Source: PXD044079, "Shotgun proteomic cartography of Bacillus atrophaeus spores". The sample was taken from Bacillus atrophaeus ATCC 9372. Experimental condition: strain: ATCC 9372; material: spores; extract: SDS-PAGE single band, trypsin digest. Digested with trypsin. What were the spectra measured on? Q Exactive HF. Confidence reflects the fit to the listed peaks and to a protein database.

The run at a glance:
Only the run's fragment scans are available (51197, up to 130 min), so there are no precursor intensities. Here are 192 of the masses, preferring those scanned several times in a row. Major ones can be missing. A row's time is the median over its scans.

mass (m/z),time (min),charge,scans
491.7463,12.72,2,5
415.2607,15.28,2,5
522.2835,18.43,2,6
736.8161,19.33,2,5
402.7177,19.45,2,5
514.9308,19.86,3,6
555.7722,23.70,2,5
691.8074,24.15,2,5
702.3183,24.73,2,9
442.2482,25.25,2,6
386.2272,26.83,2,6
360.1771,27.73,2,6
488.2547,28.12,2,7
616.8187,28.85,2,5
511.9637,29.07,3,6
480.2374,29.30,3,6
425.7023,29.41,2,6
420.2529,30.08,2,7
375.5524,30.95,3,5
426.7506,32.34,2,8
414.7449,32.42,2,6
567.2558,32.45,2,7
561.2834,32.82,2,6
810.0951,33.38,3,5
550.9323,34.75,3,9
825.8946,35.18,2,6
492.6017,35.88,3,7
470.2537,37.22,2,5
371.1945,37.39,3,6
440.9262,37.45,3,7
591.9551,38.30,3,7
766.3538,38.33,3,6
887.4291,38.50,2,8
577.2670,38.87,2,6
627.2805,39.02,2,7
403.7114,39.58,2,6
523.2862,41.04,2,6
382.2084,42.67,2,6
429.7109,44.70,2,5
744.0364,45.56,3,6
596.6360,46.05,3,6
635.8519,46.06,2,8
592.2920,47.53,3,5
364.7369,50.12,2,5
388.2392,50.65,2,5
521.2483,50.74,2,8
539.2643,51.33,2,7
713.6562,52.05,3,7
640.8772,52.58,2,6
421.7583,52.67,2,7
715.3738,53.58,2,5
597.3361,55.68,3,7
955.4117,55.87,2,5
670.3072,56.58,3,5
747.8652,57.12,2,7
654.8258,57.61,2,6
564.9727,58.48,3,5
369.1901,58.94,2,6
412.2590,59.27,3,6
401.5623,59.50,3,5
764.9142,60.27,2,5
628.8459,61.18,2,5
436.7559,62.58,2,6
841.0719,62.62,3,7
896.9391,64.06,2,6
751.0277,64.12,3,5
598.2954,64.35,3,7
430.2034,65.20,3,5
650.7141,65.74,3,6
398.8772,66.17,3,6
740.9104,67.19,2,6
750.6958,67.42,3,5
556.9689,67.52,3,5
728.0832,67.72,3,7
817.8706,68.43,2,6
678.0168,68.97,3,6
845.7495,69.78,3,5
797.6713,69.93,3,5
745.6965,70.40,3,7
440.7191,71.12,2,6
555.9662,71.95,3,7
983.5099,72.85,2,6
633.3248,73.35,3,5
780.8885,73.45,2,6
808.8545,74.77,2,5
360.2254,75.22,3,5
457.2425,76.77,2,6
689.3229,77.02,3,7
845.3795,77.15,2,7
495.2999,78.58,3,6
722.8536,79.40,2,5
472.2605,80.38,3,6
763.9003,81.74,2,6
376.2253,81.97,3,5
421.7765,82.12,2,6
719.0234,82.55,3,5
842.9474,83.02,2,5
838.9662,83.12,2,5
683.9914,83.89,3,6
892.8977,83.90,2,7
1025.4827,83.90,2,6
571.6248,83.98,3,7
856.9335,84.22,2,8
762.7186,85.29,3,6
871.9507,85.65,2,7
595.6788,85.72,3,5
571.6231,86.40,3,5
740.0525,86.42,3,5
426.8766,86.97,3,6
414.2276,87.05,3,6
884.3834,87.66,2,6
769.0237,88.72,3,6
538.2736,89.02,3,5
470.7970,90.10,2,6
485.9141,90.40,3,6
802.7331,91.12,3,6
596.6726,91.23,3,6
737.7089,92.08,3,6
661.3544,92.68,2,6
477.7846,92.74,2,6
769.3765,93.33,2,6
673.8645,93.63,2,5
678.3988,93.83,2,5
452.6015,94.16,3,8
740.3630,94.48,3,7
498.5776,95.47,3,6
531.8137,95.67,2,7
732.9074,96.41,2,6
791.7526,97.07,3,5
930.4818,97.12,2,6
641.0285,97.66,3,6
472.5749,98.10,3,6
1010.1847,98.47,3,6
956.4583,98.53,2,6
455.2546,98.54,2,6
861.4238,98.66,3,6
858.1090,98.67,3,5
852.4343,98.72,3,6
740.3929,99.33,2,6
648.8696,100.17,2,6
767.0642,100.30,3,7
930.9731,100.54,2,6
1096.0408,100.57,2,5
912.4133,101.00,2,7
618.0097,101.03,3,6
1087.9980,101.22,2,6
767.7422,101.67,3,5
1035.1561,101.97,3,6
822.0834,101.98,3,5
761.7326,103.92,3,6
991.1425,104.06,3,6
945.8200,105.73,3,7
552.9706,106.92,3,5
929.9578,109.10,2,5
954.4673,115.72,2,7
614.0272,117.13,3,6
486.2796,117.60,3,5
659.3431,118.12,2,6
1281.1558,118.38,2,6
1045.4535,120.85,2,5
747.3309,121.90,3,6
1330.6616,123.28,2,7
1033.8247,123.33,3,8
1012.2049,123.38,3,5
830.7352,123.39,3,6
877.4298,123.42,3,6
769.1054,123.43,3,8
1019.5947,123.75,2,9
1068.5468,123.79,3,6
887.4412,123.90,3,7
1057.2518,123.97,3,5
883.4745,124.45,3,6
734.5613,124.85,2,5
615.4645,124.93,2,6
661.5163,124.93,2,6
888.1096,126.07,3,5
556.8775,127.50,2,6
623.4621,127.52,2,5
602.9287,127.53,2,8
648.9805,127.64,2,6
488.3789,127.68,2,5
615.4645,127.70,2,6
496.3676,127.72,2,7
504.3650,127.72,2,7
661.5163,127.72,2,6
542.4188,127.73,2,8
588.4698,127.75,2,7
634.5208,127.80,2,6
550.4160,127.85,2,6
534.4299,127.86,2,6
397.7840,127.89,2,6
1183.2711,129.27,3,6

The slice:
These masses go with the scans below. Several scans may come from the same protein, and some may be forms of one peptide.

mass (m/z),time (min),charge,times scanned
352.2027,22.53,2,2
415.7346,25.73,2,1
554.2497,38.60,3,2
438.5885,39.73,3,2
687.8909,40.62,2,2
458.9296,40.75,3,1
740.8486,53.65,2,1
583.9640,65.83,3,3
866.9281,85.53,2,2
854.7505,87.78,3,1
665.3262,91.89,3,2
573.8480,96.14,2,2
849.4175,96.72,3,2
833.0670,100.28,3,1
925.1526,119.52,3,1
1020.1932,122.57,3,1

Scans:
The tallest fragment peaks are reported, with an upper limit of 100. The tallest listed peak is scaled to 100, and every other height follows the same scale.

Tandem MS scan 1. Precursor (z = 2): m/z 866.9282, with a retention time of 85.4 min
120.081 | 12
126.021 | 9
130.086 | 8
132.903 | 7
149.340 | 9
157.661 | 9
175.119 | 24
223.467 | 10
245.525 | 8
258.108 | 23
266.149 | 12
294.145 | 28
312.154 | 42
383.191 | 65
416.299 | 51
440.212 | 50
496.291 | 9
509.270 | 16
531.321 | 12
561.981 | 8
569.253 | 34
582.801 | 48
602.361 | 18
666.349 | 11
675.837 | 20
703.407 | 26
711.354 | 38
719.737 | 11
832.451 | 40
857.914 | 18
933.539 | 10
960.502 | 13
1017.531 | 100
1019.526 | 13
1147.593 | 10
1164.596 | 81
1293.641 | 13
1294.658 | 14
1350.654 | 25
Possible sequences:
1. [Gln->pyro-Glu]-QTVAGEFGQETADKLR: high, 99%
Source protein: Triosephosphate isomerase (tpiA, A0ABM5M187)
Assigned peaks: 120.081: immonium F, 175.119: y1, 258.108: internal QE, 294.145: b3-H2O, 312.154: b3, 383.191: b4, 416.299: y3, 440.212: b5, 509.270: y9++, 531.321: y4, 569.253: b6, 582.801: y10++, 602.361: y5, 675.837: y12++, 703.407: y6, 711.354: y13++, 832.451: y7, 857.914: precursor-H2O++, 960.502: y8, 1017.531: y9, 1164.596: y10, 1293.641: y11, 1350.654: y12

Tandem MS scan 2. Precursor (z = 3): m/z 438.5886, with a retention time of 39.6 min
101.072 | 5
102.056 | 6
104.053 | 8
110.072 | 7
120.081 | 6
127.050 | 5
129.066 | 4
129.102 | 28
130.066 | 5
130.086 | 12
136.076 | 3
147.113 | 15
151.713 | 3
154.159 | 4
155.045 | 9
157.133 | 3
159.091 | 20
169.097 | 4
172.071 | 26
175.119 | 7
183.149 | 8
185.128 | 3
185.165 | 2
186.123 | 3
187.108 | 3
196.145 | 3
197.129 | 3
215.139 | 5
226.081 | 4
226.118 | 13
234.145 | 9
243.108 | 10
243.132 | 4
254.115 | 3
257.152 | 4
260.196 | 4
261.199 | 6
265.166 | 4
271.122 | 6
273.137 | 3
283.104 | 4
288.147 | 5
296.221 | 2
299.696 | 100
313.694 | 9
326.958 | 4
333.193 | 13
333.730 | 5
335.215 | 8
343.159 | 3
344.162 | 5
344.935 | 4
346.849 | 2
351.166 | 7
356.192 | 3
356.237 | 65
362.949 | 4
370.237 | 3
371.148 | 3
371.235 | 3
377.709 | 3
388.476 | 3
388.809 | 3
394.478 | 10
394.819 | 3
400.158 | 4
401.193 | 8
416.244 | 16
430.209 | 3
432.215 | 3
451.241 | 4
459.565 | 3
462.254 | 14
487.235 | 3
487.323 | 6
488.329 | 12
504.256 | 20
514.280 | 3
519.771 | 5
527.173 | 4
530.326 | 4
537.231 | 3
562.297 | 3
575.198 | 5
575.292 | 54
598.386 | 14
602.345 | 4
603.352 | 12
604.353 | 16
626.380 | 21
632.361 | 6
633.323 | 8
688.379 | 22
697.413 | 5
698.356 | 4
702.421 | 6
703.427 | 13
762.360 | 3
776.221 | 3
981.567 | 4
Possible sequences:
1. MRKPIIAGNWK: high, 99%
Source protein: Triosephosphate isomerase (tpiA, A0ABM5M187)
Assigned peaks: 104.053: immonium M, 129.102: y1-H2O, 130.086: y1-NH3, 147.113: y1, 159.091: immonium W, 243.108: internal AGN, 257.152: b4++, 271.122: b2-NH3, 288.147: b2, 313.694: b5++, 333.193: y2, 356.192: internal IAGN, 370.237: b6++, 416.244: b3, 430.209: y3-NH3, 487.235: y4-NH3, 504.256: y4, 575.292: y5, 598.386: a5, 626.380: b5, 688.379: y6, 981.567: b9

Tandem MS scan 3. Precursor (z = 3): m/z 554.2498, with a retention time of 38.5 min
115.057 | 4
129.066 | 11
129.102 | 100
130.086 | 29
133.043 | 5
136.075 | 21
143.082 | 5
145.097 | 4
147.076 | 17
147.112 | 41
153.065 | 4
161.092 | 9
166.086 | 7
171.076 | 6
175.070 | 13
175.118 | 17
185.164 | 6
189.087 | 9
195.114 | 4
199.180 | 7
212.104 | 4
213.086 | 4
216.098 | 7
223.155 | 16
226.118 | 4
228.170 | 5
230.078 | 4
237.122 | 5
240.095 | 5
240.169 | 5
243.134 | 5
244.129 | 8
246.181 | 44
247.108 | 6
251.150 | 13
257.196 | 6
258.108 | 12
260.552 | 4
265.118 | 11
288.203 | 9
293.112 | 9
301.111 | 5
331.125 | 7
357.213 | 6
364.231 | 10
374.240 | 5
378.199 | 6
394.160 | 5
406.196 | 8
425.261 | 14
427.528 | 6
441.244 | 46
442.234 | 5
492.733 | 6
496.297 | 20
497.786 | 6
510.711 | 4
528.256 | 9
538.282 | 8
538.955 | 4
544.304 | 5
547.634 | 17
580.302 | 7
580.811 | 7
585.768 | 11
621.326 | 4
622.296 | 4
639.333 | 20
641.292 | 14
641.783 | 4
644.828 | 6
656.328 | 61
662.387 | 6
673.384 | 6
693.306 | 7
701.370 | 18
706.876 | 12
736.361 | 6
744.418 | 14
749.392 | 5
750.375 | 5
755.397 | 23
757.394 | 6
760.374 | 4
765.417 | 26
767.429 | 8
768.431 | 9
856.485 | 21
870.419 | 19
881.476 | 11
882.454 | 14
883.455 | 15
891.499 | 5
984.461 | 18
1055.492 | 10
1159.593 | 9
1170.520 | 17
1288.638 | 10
Possible sequences:
1. SSTSQDANDVC[Carbamidomethyl]AHIR: high, 99%
Source protein: Triosephosphate isomerase (tpiA, A0ABM5M187)
Assigned peaks: 133.043: immonium C(cam), 147.076: a2, 175.070: b2, 175.118: y1, 258.108: b3-H2O, 288.203: y2, 301.111: internal DAN, 331.125: internal SQD, 378.199: y6++, 425.261: y3, 492.733: y8++, 496.297: y4, 528.256: y9++, 585.768: y10++, 641.292: y11-NH3++, 656.328: y5, 693.306: y12++, 755.397: y6, 870.419: y7, 984.461: y8, 1055.492: y9, 1170.520: y10

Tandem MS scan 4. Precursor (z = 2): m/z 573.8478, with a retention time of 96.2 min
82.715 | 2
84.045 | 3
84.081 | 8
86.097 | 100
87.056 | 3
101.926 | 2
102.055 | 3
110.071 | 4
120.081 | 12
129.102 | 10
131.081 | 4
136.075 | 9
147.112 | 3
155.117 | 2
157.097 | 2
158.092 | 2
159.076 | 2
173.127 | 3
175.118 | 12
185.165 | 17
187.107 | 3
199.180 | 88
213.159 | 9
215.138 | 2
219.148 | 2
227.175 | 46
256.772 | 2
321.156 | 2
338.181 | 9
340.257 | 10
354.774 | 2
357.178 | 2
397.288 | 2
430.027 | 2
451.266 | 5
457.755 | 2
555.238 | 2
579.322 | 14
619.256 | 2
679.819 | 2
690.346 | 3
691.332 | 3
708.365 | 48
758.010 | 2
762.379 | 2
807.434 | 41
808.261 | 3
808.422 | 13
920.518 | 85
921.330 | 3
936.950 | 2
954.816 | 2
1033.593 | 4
Possible sequences:
1. LILVEQIYR: high, 99%
Source protein: Ribosomal RNA large subunit methyltransferase H (rlmH, A0ABM5M335)
Assigned peaks: 84.045: immonium E-H2O, 86.097: immonium L/I, 102.055: immonium E, 136.075: immonium Y, 158.092: y1-NH3, 175.118: y1, 185.165: internal LV-CO, 199.180: a2, 213.159: internal LV, 227.175: b2, 321.156: y2-NH3, 338.181: y2, 340.257: b3, 357.178: internal VEQ, 451.266: y3, 579.322: y4, 691.332: y5-NH3, 708.365: y5, 807.434: y6, 920.518: y7, 1033.593: y8

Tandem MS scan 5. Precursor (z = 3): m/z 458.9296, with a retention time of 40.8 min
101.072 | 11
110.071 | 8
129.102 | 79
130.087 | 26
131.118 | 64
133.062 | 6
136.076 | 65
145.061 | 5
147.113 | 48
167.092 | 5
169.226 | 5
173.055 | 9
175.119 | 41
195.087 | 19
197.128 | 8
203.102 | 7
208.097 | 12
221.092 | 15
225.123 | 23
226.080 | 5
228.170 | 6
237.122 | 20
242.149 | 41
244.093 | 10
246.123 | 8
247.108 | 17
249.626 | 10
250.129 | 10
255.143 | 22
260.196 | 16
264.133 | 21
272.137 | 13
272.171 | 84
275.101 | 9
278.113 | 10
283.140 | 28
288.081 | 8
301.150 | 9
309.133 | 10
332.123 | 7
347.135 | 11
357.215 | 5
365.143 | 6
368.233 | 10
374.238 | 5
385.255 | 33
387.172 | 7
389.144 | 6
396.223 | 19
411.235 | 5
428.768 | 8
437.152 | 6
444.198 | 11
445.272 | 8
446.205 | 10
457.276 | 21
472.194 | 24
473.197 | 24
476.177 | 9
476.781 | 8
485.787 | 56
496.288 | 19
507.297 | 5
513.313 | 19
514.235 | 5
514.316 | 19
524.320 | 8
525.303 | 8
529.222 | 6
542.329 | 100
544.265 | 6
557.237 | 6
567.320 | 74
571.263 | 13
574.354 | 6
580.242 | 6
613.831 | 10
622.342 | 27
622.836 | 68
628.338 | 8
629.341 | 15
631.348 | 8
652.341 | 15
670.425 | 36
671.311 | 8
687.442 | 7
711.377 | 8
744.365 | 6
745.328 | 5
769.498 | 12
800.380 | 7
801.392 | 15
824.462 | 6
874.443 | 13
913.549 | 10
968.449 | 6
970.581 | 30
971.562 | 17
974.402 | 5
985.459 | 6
Possible sequences:
1. IQYGGSVKPANIK: high, 99%
Source protein: Triosephosphate isomerase (tpiA, A0ABM5M187)
Assigned peaks: 101.072: immonium Q, 129.102: y1-H2O, 130.087: y1-NH3, 136.076: immonium Y, 145.061: internal GS, 147.113: y1, 221.092: internal YG, 225.123: b2-NH3, 228.170: internal VK, 242.149: b2, 260.196: y2, 278.113: internal YGG, 283.140: internal PAN, 301.150: internal GGSV, 357.215: y3-NH3, 365.143: internal YGGS, 374.238: y3, 385.255: y7++, 396.223: internal PANI, 411.235: internal KPAN, 428.768: y8++, 445.272: y4, 457.276: y9++, 476.781: y10-H2O++, 485.787: y10++, 525.303: y5-NH3, 542.329: y5, 567.320: y11++, 622.342: y12-H2O++, 622.836: y12-NH3++, 631.348: y12++, 670.425: y6, 769.498: y7, 913.549: y9, 970.581: y10
Further peaks fit a co-eluting peptide: GHGGYVGDDQIPR (3+, m/z 457.55): 175.119: y1, 195.087: b2, 272.171: y2, 309.133: b4, 472.194: b5, 513.313: y4, 571.263: b6, 628.338: y5

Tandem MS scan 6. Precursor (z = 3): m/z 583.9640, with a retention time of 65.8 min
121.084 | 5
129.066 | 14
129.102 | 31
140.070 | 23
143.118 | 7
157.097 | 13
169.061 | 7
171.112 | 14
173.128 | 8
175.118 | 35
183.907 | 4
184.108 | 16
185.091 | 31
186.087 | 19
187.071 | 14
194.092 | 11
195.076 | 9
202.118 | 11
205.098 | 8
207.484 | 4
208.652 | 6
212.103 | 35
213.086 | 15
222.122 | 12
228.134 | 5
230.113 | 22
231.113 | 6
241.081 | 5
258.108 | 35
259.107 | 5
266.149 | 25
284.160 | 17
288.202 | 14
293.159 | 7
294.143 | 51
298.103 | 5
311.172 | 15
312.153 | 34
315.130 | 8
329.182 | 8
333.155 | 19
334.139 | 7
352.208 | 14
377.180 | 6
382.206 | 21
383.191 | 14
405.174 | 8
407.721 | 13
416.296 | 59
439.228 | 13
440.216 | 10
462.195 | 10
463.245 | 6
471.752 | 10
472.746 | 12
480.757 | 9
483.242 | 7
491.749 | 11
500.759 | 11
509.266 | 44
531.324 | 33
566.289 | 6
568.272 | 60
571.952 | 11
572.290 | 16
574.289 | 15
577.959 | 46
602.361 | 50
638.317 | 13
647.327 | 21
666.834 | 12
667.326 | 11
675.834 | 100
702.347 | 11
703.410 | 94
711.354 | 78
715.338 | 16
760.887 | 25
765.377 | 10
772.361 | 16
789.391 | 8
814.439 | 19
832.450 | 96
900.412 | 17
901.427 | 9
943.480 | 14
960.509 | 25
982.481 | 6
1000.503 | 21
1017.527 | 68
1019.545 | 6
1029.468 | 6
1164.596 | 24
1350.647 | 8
Against scan 1, the neutral mass is about 17.03 Da heavier. Shared peaks include that scan's y6, y7, y8, y9, y9++, y10, y12++ and y13++. Shifted by that mass: scan 1's b3 to 329.182.
Possible sequences:
1. QTVAGEFGQETADKLR: high, 99%
Source protein: Triosephosphate isomerase (tpiA, A0ABM5M187)
Assigned peaks: 129.066: internal AG, 143.118: internal VA-CO, 169.061: internal GE-H2O, 171.112: internal VA, 175.118: y1, 186.087: internal GQ, 187.071: internal GE, 202.118: a2, 205.098: internal FG, 208.652: y3++, 212.103: b2-H2O, 213.086: b2-NH3, 228.134: internal VAG, 230.113: b2, 258.108: internal QE, 288.202: y2, 311.172: b3-H2O, 312.153: b3-NH3, 315.130: internal GQE, 329.182: b3, 333.155: internal FGQ, 334.139: internal GEF, 352.208: y6++, 382.206: b4-H2O, 383.191: b4-NH3, 405.174: internal AGEF, 407.721: y7-H2O++, 416.296: y3, 439.228: b5-H2O, 440.216: b5-NH3, 462.195: internal EFGQ, 471.752: y8-H2O++, 480.757: y8++, 500.759: y9-NH3++, 509.266: y9++, 531.324: y4, 568.272: b6-H2O, 574.289: y10-NH3++, 577.959: precursor-H2O+++, 602.361: y5, 638.317: y11-H2O++, 647.327: y11++, 666.834: y12-H2O++, 667.326: y12-NH3++, 675.834: y12++, 702.347: y13-H2O++, 703.410: y6, 711.354: y13++, 715.338: b7-H2O, 760.887: y14++, 772.361: b8-H2O, 814.439: y7-H2O, 832.450: y7, 900.412: b9-H2O, 943.480: y8-NH3, 960.509: y8, 1000.503: y9-NH3, 1017.527: y9, 1029.468: b10-H2O, 1164.596: y10

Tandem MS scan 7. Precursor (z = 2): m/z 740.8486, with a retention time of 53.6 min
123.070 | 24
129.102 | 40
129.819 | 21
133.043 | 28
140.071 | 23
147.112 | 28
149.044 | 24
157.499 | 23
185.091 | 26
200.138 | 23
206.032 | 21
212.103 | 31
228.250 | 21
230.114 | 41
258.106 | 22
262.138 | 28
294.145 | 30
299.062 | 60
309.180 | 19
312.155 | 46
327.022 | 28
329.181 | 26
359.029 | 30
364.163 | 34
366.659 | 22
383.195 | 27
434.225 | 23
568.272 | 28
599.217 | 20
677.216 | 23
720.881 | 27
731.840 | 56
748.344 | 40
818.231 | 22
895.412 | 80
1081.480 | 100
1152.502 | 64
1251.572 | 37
Relative to scan 6, this peptide measures about 269.19 Da lighter. Shared peaks include that scan's b2 and b3. Moved by the same mass: that scan's y3 to 147.112 (y1 here), y4 to 262.138 (y2 here), y6 to 434.225 (y4 here), y9 to 748.344 (y7 here), y10 to 895.412 (y8 here).
Possible sequences:
1. QTVAGEFGQETADK: high, 99%
Source protein: Triosephosphate isomerase (tpiA, A0ABM5M187)
Assigned peaks: 129.102: y1-H2O, 147.112: y1, 212.103: b2-H2O, 230.114: b2, 258.106: internal QE, 262.138: y2, 312.155: b3-NH3, 329.181: b3, 383.195: b4-NH3, 434.225: y4, 568.272: b6-H2O, 731.840: precursor-H2O++, 748.344: y7, 895.412: y8, 1081.480: y10, 1152.502: y11, 1251.572: y12

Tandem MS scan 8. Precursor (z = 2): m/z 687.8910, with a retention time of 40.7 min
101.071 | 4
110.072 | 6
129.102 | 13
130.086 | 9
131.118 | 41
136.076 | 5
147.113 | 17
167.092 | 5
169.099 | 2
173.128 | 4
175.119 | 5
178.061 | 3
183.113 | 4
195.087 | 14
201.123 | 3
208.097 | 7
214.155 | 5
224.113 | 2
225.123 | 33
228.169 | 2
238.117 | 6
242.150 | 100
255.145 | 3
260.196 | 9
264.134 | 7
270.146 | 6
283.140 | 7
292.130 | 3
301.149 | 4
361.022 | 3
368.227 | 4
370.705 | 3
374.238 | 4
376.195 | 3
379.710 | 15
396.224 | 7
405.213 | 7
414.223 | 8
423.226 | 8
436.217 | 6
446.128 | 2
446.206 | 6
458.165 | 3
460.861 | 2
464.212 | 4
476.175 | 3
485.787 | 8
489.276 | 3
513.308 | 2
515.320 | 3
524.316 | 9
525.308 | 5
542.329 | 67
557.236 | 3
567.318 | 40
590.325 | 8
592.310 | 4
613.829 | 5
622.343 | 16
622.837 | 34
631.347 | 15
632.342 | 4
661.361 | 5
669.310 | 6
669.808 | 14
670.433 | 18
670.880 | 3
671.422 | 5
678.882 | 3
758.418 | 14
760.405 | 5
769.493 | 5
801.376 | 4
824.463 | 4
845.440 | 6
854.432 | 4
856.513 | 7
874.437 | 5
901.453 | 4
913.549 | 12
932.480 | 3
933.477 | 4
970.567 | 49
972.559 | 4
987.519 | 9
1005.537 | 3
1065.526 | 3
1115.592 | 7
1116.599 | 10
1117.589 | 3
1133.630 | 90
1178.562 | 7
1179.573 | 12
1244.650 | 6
Same neutral mass as scan 5, at another charge and at about the same time. The peaks in common include scan 5's y3, y5, y7, y9, y10, y10++, y11++ and y12++.
Possible sequences:
1. IQYGGSVKPANIK: high, 99%
Source protein: Triosephosphate isomerase (tpiA, A0ABM5M187)
Assigned peaks: 101.071: immonium Q, 129.102: y1-H2O, 130.086: y1-NH3, 136.076: immonium Y, 147.113: y1, 169.099: internal PA, 214.155: a2, 225.123: b2-NH3, 228.169: internal VK, 242.150: b2, 260.196: y2, 264.134: internal QY-CO, 283.140: internal PAN, 292.130: internal QY, 301.149: internal GGSV, 374.238: y3, 396.224: internal PANI, 405.213: b3, 485.787: y10++, 525.308: y5-NH3, 542.329: y5, 567.318: y11++, 622.343: y12-H2O++, 622.837: y12-NH3++, 631.347: y12++, 678.882: precursor-H2O++, 769.493: y7, 913.549: y9, 970.567: y10, 1115.592: b11, 1116.599: y11-NH3, 1133.630: y11

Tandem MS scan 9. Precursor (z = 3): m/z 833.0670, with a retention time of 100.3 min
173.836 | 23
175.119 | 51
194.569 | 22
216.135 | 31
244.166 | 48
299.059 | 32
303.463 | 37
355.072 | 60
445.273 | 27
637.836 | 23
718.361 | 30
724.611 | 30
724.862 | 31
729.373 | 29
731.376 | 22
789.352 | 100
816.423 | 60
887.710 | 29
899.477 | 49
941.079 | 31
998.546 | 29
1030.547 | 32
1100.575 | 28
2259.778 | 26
Possible sequences: no reliable match

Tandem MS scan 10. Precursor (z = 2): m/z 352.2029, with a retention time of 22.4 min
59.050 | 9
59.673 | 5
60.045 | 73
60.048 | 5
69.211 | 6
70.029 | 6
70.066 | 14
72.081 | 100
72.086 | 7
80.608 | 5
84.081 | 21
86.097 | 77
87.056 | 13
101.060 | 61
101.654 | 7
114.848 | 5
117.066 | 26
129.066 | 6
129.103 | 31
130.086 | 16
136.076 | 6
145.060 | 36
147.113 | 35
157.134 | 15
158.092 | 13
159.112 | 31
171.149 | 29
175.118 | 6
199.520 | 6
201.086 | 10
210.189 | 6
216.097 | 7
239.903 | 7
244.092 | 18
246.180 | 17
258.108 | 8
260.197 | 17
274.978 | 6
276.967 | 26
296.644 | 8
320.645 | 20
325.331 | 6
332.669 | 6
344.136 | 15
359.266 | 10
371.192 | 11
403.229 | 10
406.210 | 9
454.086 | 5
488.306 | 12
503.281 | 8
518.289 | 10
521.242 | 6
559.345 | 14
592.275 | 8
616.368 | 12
Possible sequences:
1. SGAELVK: high, 99%
Source protein: Stage V sporulation germinant protein (BATR1942_09975, A0ABM5LYZ0)
Assigned peaks: 60.045: a1, 72.081: immonium V, 84.081: immonium K-NH3, 86.097: immonium L/I, 117.066: a2, 129.066: internal GA, 129.103: y1-H2O, 130.086: y1-NH3, 145.060: b2, 147.113: y1, 201.086: internal AE, 216.097: b3, 246.180: y2, 258.108: internal GAE, 359.266: y3, 371.192: internal GAEL, 488.306: y4, 559.345: y5, 616.368: y6

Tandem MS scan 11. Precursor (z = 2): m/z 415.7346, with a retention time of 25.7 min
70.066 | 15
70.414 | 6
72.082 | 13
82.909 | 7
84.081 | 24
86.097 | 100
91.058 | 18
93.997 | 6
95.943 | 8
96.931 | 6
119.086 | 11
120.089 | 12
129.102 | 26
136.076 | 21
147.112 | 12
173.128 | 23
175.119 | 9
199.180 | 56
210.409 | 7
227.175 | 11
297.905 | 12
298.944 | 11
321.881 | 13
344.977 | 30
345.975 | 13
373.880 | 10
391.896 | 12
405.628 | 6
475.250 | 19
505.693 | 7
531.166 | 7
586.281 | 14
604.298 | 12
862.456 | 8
Possible sequences:
1. LIEPSSGK: fairly high, 90%
Source protein: Quaternary amine transport ATP-binding protein (BATR1942_14850, A0ABN3ZEI8)
Assigned peaks: 70.066: immonium P, 84.081: immonium K-NH3, 86.097: immonium L/I, 129.102: y1-H2O, 147.112: y1, 199.180: a2, 227.175: b2, 475.250: y5, 586.281: y6-H2O, 604.298: y6

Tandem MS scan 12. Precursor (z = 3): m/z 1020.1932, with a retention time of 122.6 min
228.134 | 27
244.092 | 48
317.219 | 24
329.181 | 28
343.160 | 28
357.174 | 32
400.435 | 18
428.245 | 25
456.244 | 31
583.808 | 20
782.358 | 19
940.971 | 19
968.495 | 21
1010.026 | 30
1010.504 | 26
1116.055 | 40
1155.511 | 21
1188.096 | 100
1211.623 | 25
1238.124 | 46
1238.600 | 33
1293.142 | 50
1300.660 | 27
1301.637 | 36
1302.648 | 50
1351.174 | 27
Possible sequences:
1. GGEIVQVGSPDDILRNPVNEFVEEFIGK at M+1: fairly high, 90%
Source protein: Quaternary amine transport ATP-binding protein (BATR1942_14850, A0ABN3ZEI8)
Assigned peaks: 228.134: internal VQ, 244.092: b3, 317.219: y3, 329.181: a4, 343.160: internal VNE, 357.174: b4, 428.245: a5, 456.244: b5, 968.495: y8, 1010.026: y17++, 1116.055: y19++, 1188.096: y21++, 1293.142: y23-NH3++, 1301.637: y23++, 1351.174: y24++

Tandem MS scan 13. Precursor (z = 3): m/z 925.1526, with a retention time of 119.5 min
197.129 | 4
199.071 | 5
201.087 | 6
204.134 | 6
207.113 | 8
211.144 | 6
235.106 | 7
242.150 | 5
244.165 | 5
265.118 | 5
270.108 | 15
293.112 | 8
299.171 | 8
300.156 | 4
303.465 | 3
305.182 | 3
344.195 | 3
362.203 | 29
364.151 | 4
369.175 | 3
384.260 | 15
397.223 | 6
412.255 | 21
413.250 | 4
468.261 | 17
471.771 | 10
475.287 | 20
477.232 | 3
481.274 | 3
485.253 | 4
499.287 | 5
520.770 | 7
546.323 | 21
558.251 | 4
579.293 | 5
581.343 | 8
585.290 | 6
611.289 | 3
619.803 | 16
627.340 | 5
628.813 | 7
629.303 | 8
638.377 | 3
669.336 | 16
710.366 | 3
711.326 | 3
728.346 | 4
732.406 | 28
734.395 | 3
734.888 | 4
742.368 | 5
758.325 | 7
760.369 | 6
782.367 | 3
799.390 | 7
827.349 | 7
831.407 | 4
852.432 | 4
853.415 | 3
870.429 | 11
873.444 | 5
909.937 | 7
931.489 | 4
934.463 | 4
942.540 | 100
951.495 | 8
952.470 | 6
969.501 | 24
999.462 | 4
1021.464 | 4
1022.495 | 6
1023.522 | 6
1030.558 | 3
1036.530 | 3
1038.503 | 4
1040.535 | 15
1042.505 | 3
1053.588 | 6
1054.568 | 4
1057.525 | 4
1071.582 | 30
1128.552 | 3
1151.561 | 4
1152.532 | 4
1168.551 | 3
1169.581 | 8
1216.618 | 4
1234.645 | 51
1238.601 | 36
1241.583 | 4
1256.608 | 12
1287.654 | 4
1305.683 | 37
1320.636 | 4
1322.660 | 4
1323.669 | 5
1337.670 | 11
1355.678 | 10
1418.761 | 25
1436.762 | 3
Possible sequences:
1. GLAGLSQDQVAESVIAYEPIWAIGTGK: high, 99%
Source protein: Triosephosphate isomerase (tpiA, A0ABM5M187)
Assigned peaks: 201.087: internal AE, 204.134: y2, 207.113: internal AY-CO, 211.144: internal PI, 235.106: internal AY, 242.150: b3, 265.118: internal YE-CO, 293.112: internal YE, 299.171: b4, 300.156: internal VAE, 305.182: y3, 344.195: y4-H2O, 362.203: y4, 364.151: internal AYE, 384.260: a5, 397.223: internal PIW, 412.255: b5, 468.261: internal PIWA, 471.771: y9++, 475.287: y5, 477.232: internal IAYE, 481.274: b6-H2O, 499.287: b6, 546.323: y6, 581.343: internal PIWAI, 627.340: b7, 732.406: y7, 742.368: b8, 870.429: b9, 942.540: y9, 951.495: b10-H2O, 952.470: b10-NH3, 969.501: b10, 1040.535: b11, 1071.582: y10, 1151.561: b12-H2O, 1169.581: b12, 1234.645: y11, 1238.601: b13-H2O, 1256.608: b13, 1305.683: y12, 1337.670: b14-H2O, 1355.678: b14, 1418.761: y13

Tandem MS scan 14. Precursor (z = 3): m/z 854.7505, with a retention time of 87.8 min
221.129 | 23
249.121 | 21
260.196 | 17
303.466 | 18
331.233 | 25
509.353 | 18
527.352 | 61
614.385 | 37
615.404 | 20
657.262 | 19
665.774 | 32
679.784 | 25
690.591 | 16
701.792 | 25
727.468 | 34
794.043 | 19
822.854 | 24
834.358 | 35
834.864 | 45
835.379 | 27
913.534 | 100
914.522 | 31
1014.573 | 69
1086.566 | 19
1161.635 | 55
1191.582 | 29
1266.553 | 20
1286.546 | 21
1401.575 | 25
Possible sequences:
1. VGAQNM[Oxidation]HFEENGAFTGEISPVALK: fairly high, 90%
Source protein: Triosephosphate isomerase (tpiA, A0ABM5M187)
Assigned peaks: 221.129: internal FT-CO, 249.121: internal FT, 260.196: y2, 331.233: y3, 527.352: y5, 614.385: y6, 657.262: b12-NH3++, 665.774: b12++, 727.468: y7, 913.534: y9, 1014.573: y10, 1161.635: y11, 1401.575: b13

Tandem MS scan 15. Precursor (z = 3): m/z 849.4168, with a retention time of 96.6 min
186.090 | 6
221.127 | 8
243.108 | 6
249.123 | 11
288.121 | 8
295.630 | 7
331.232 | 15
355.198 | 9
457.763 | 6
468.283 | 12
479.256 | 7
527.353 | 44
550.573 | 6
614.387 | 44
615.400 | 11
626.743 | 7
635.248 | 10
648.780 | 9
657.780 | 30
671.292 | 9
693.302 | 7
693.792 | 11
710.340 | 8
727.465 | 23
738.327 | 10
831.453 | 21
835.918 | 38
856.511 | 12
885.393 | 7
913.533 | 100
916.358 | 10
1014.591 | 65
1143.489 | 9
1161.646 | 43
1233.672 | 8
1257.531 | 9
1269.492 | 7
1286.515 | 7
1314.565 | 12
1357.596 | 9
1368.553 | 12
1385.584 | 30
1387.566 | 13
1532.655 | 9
Relative to scan 14, this peptide measures about 16.00 Da lighter. The peaks in common include that scan's y3, y5, y6, y7, y9, y10 and y11. Moved by the same mass, divided by the ion's charge: scan 14's b12++ to 657.780, b13 to 1385.584.
Possible sequences:
1. VGAQNMHFEENGAFTGEISPVALK: high, 99%
Source protein: Triosephosphate isomerase (tpiA, A0ABM5M187)
Assigned peaks: 221.127: internal FT-CO, 243.108: internal QN, 249.123: internal FT, 288.121: internal TGE, 331.232: y3, 355.198: internal SPVA, 527.353: y5, 614.387: y6, 648.780: b12-H2O++, 657.780: b12++, 693.302: b13++, 710.340: a7, 727.465: y7, 738.327: b7, 856.511: y8, 885.393: b8, 913.533: y9, 1014.591: y10, 1143.489: b10, 1161.646: y11, 1257.531: b11, 1314.565: b12, 1357.596: a13, 1368.553: b13-NH3, 1385.584: b13, 1532.655: b14

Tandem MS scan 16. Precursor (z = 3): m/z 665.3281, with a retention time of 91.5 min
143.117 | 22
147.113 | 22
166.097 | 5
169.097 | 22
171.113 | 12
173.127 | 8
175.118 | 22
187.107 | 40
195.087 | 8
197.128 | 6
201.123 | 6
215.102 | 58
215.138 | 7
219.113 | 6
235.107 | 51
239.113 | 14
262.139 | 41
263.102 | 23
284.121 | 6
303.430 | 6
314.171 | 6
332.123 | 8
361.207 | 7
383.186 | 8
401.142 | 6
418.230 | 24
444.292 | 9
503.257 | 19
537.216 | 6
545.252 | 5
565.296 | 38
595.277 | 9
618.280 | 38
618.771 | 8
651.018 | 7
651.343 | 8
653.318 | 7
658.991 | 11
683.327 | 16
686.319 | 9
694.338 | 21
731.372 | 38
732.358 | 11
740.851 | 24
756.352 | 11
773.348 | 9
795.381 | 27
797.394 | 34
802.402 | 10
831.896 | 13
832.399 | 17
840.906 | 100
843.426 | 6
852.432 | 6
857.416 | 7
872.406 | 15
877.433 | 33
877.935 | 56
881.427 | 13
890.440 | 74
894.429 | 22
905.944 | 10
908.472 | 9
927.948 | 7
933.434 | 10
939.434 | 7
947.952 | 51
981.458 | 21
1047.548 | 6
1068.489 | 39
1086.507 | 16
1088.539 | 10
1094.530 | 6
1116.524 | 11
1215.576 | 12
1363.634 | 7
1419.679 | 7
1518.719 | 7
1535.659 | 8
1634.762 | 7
Possible sequences:
1. VDVSIDRDGELTEFGVDK: high, 99%
Source protein: Stage V sporulation germinant protein (BATR1942_09975, A0ABM5LYZ0)
Assigned peaks: 147.113: y1, 173.127: internal SI-CO, 187.107: a2, 197.128: internal LT-H2O, 201.123: internal SI, 215.102: b2, 215.138: internal LT, 262.139: y2, 314.171: b3, 361.207: y3, 383.186: b4-H2O, 418.230: y4, 565.296: y5, 683.327: y12++, 694.338: y6, 740.851: y13++, 795.381: y7, 797.394: y14++, 831.896: y15-H2O++, 832.399: y15-NH3++, 840.906: y15++, 881.427: y16-H2O++, 890.440: y16++, 908.472: y8, 939.434: y17-NH3++, 947.952: y17++, 1068.489: b10-H2O, 1086.507: b10, 1094.530: y10

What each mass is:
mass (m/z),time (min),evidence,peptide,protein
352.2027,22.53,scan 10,SGAELVK,Stage V sporulation germinant protein (A0ABM5LYZ0)
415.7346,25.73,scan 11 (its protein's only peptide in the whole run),LIEPSSGK,Quaternary amine transport ATP-binding protein (A0ABN3ZEI8) (rests on one peptide)
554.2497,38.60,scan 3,SSTSQDANDVC[Carbamidomethyl]AHIR,tpiA
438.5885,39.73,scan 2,MRKPIIAGNWK,tpiA
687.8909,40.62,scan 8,IQYGGSVKPANIK,tpiA
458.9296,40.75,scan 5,IQYGGSVKPANIK,tpiA
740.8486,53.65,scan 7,QTVAGEFGQETADK,tpiA
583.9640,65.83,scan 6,QTVAGEFGQETADKLR,tpiA
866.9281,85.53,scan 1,[Gln->pyro-Glu]-QTVAGEFGQETADKLR,tpiA
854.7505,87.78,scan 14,VGAQNM[Oxidation]HFEENGAFTGEISPVALK,tpiA
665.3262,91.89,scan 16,VDVSIDRDGELTEFGVDK,Stage V sporulation germinant protein (A0ABM5LYZ0)
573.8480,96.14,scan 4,LILVEQIYR,rlmH
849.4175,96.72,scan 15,VGAQNMHFEENGAFTGEISPVALK,tpiA
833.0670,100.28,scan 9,unassigned,-
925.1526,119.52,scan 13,GLAGLSQDQVAESVIAYEPIWAIGTGK,tpiA
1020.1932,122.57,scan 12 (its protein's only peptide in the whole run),GGEIVQVGSPDDILRNPVNEFVEEFIGK at M+1,Quaternary amine transport ATP-binding protein (A0ABN3ZEI8) (rests on one peptide)

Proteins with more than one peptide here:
- Scans 1, 2, 3, 5, 6, 7, 8, 13, 14 and 15: 7 peptides of Triosephosphate isomerase (tpiA, A0ABM5M187). These scans cover residues 1-11, 61-84 and 150-220 of its 253 residues.
- Scans 10 and 16: 2 peptides of Stage V sporulation germinant protein (BATR1942_09975, A0ABM5LYZ0). These scans cover residues 44-50 and 108-125 of its 196 residues.
- Scans 11 and 12: 2 peptides of Quaternary amine transport ATP-binding protein (BATR1942_14850, A0ABN3ZEI8). These scans cover residues 51-58 and 211-238 of its 379 residues.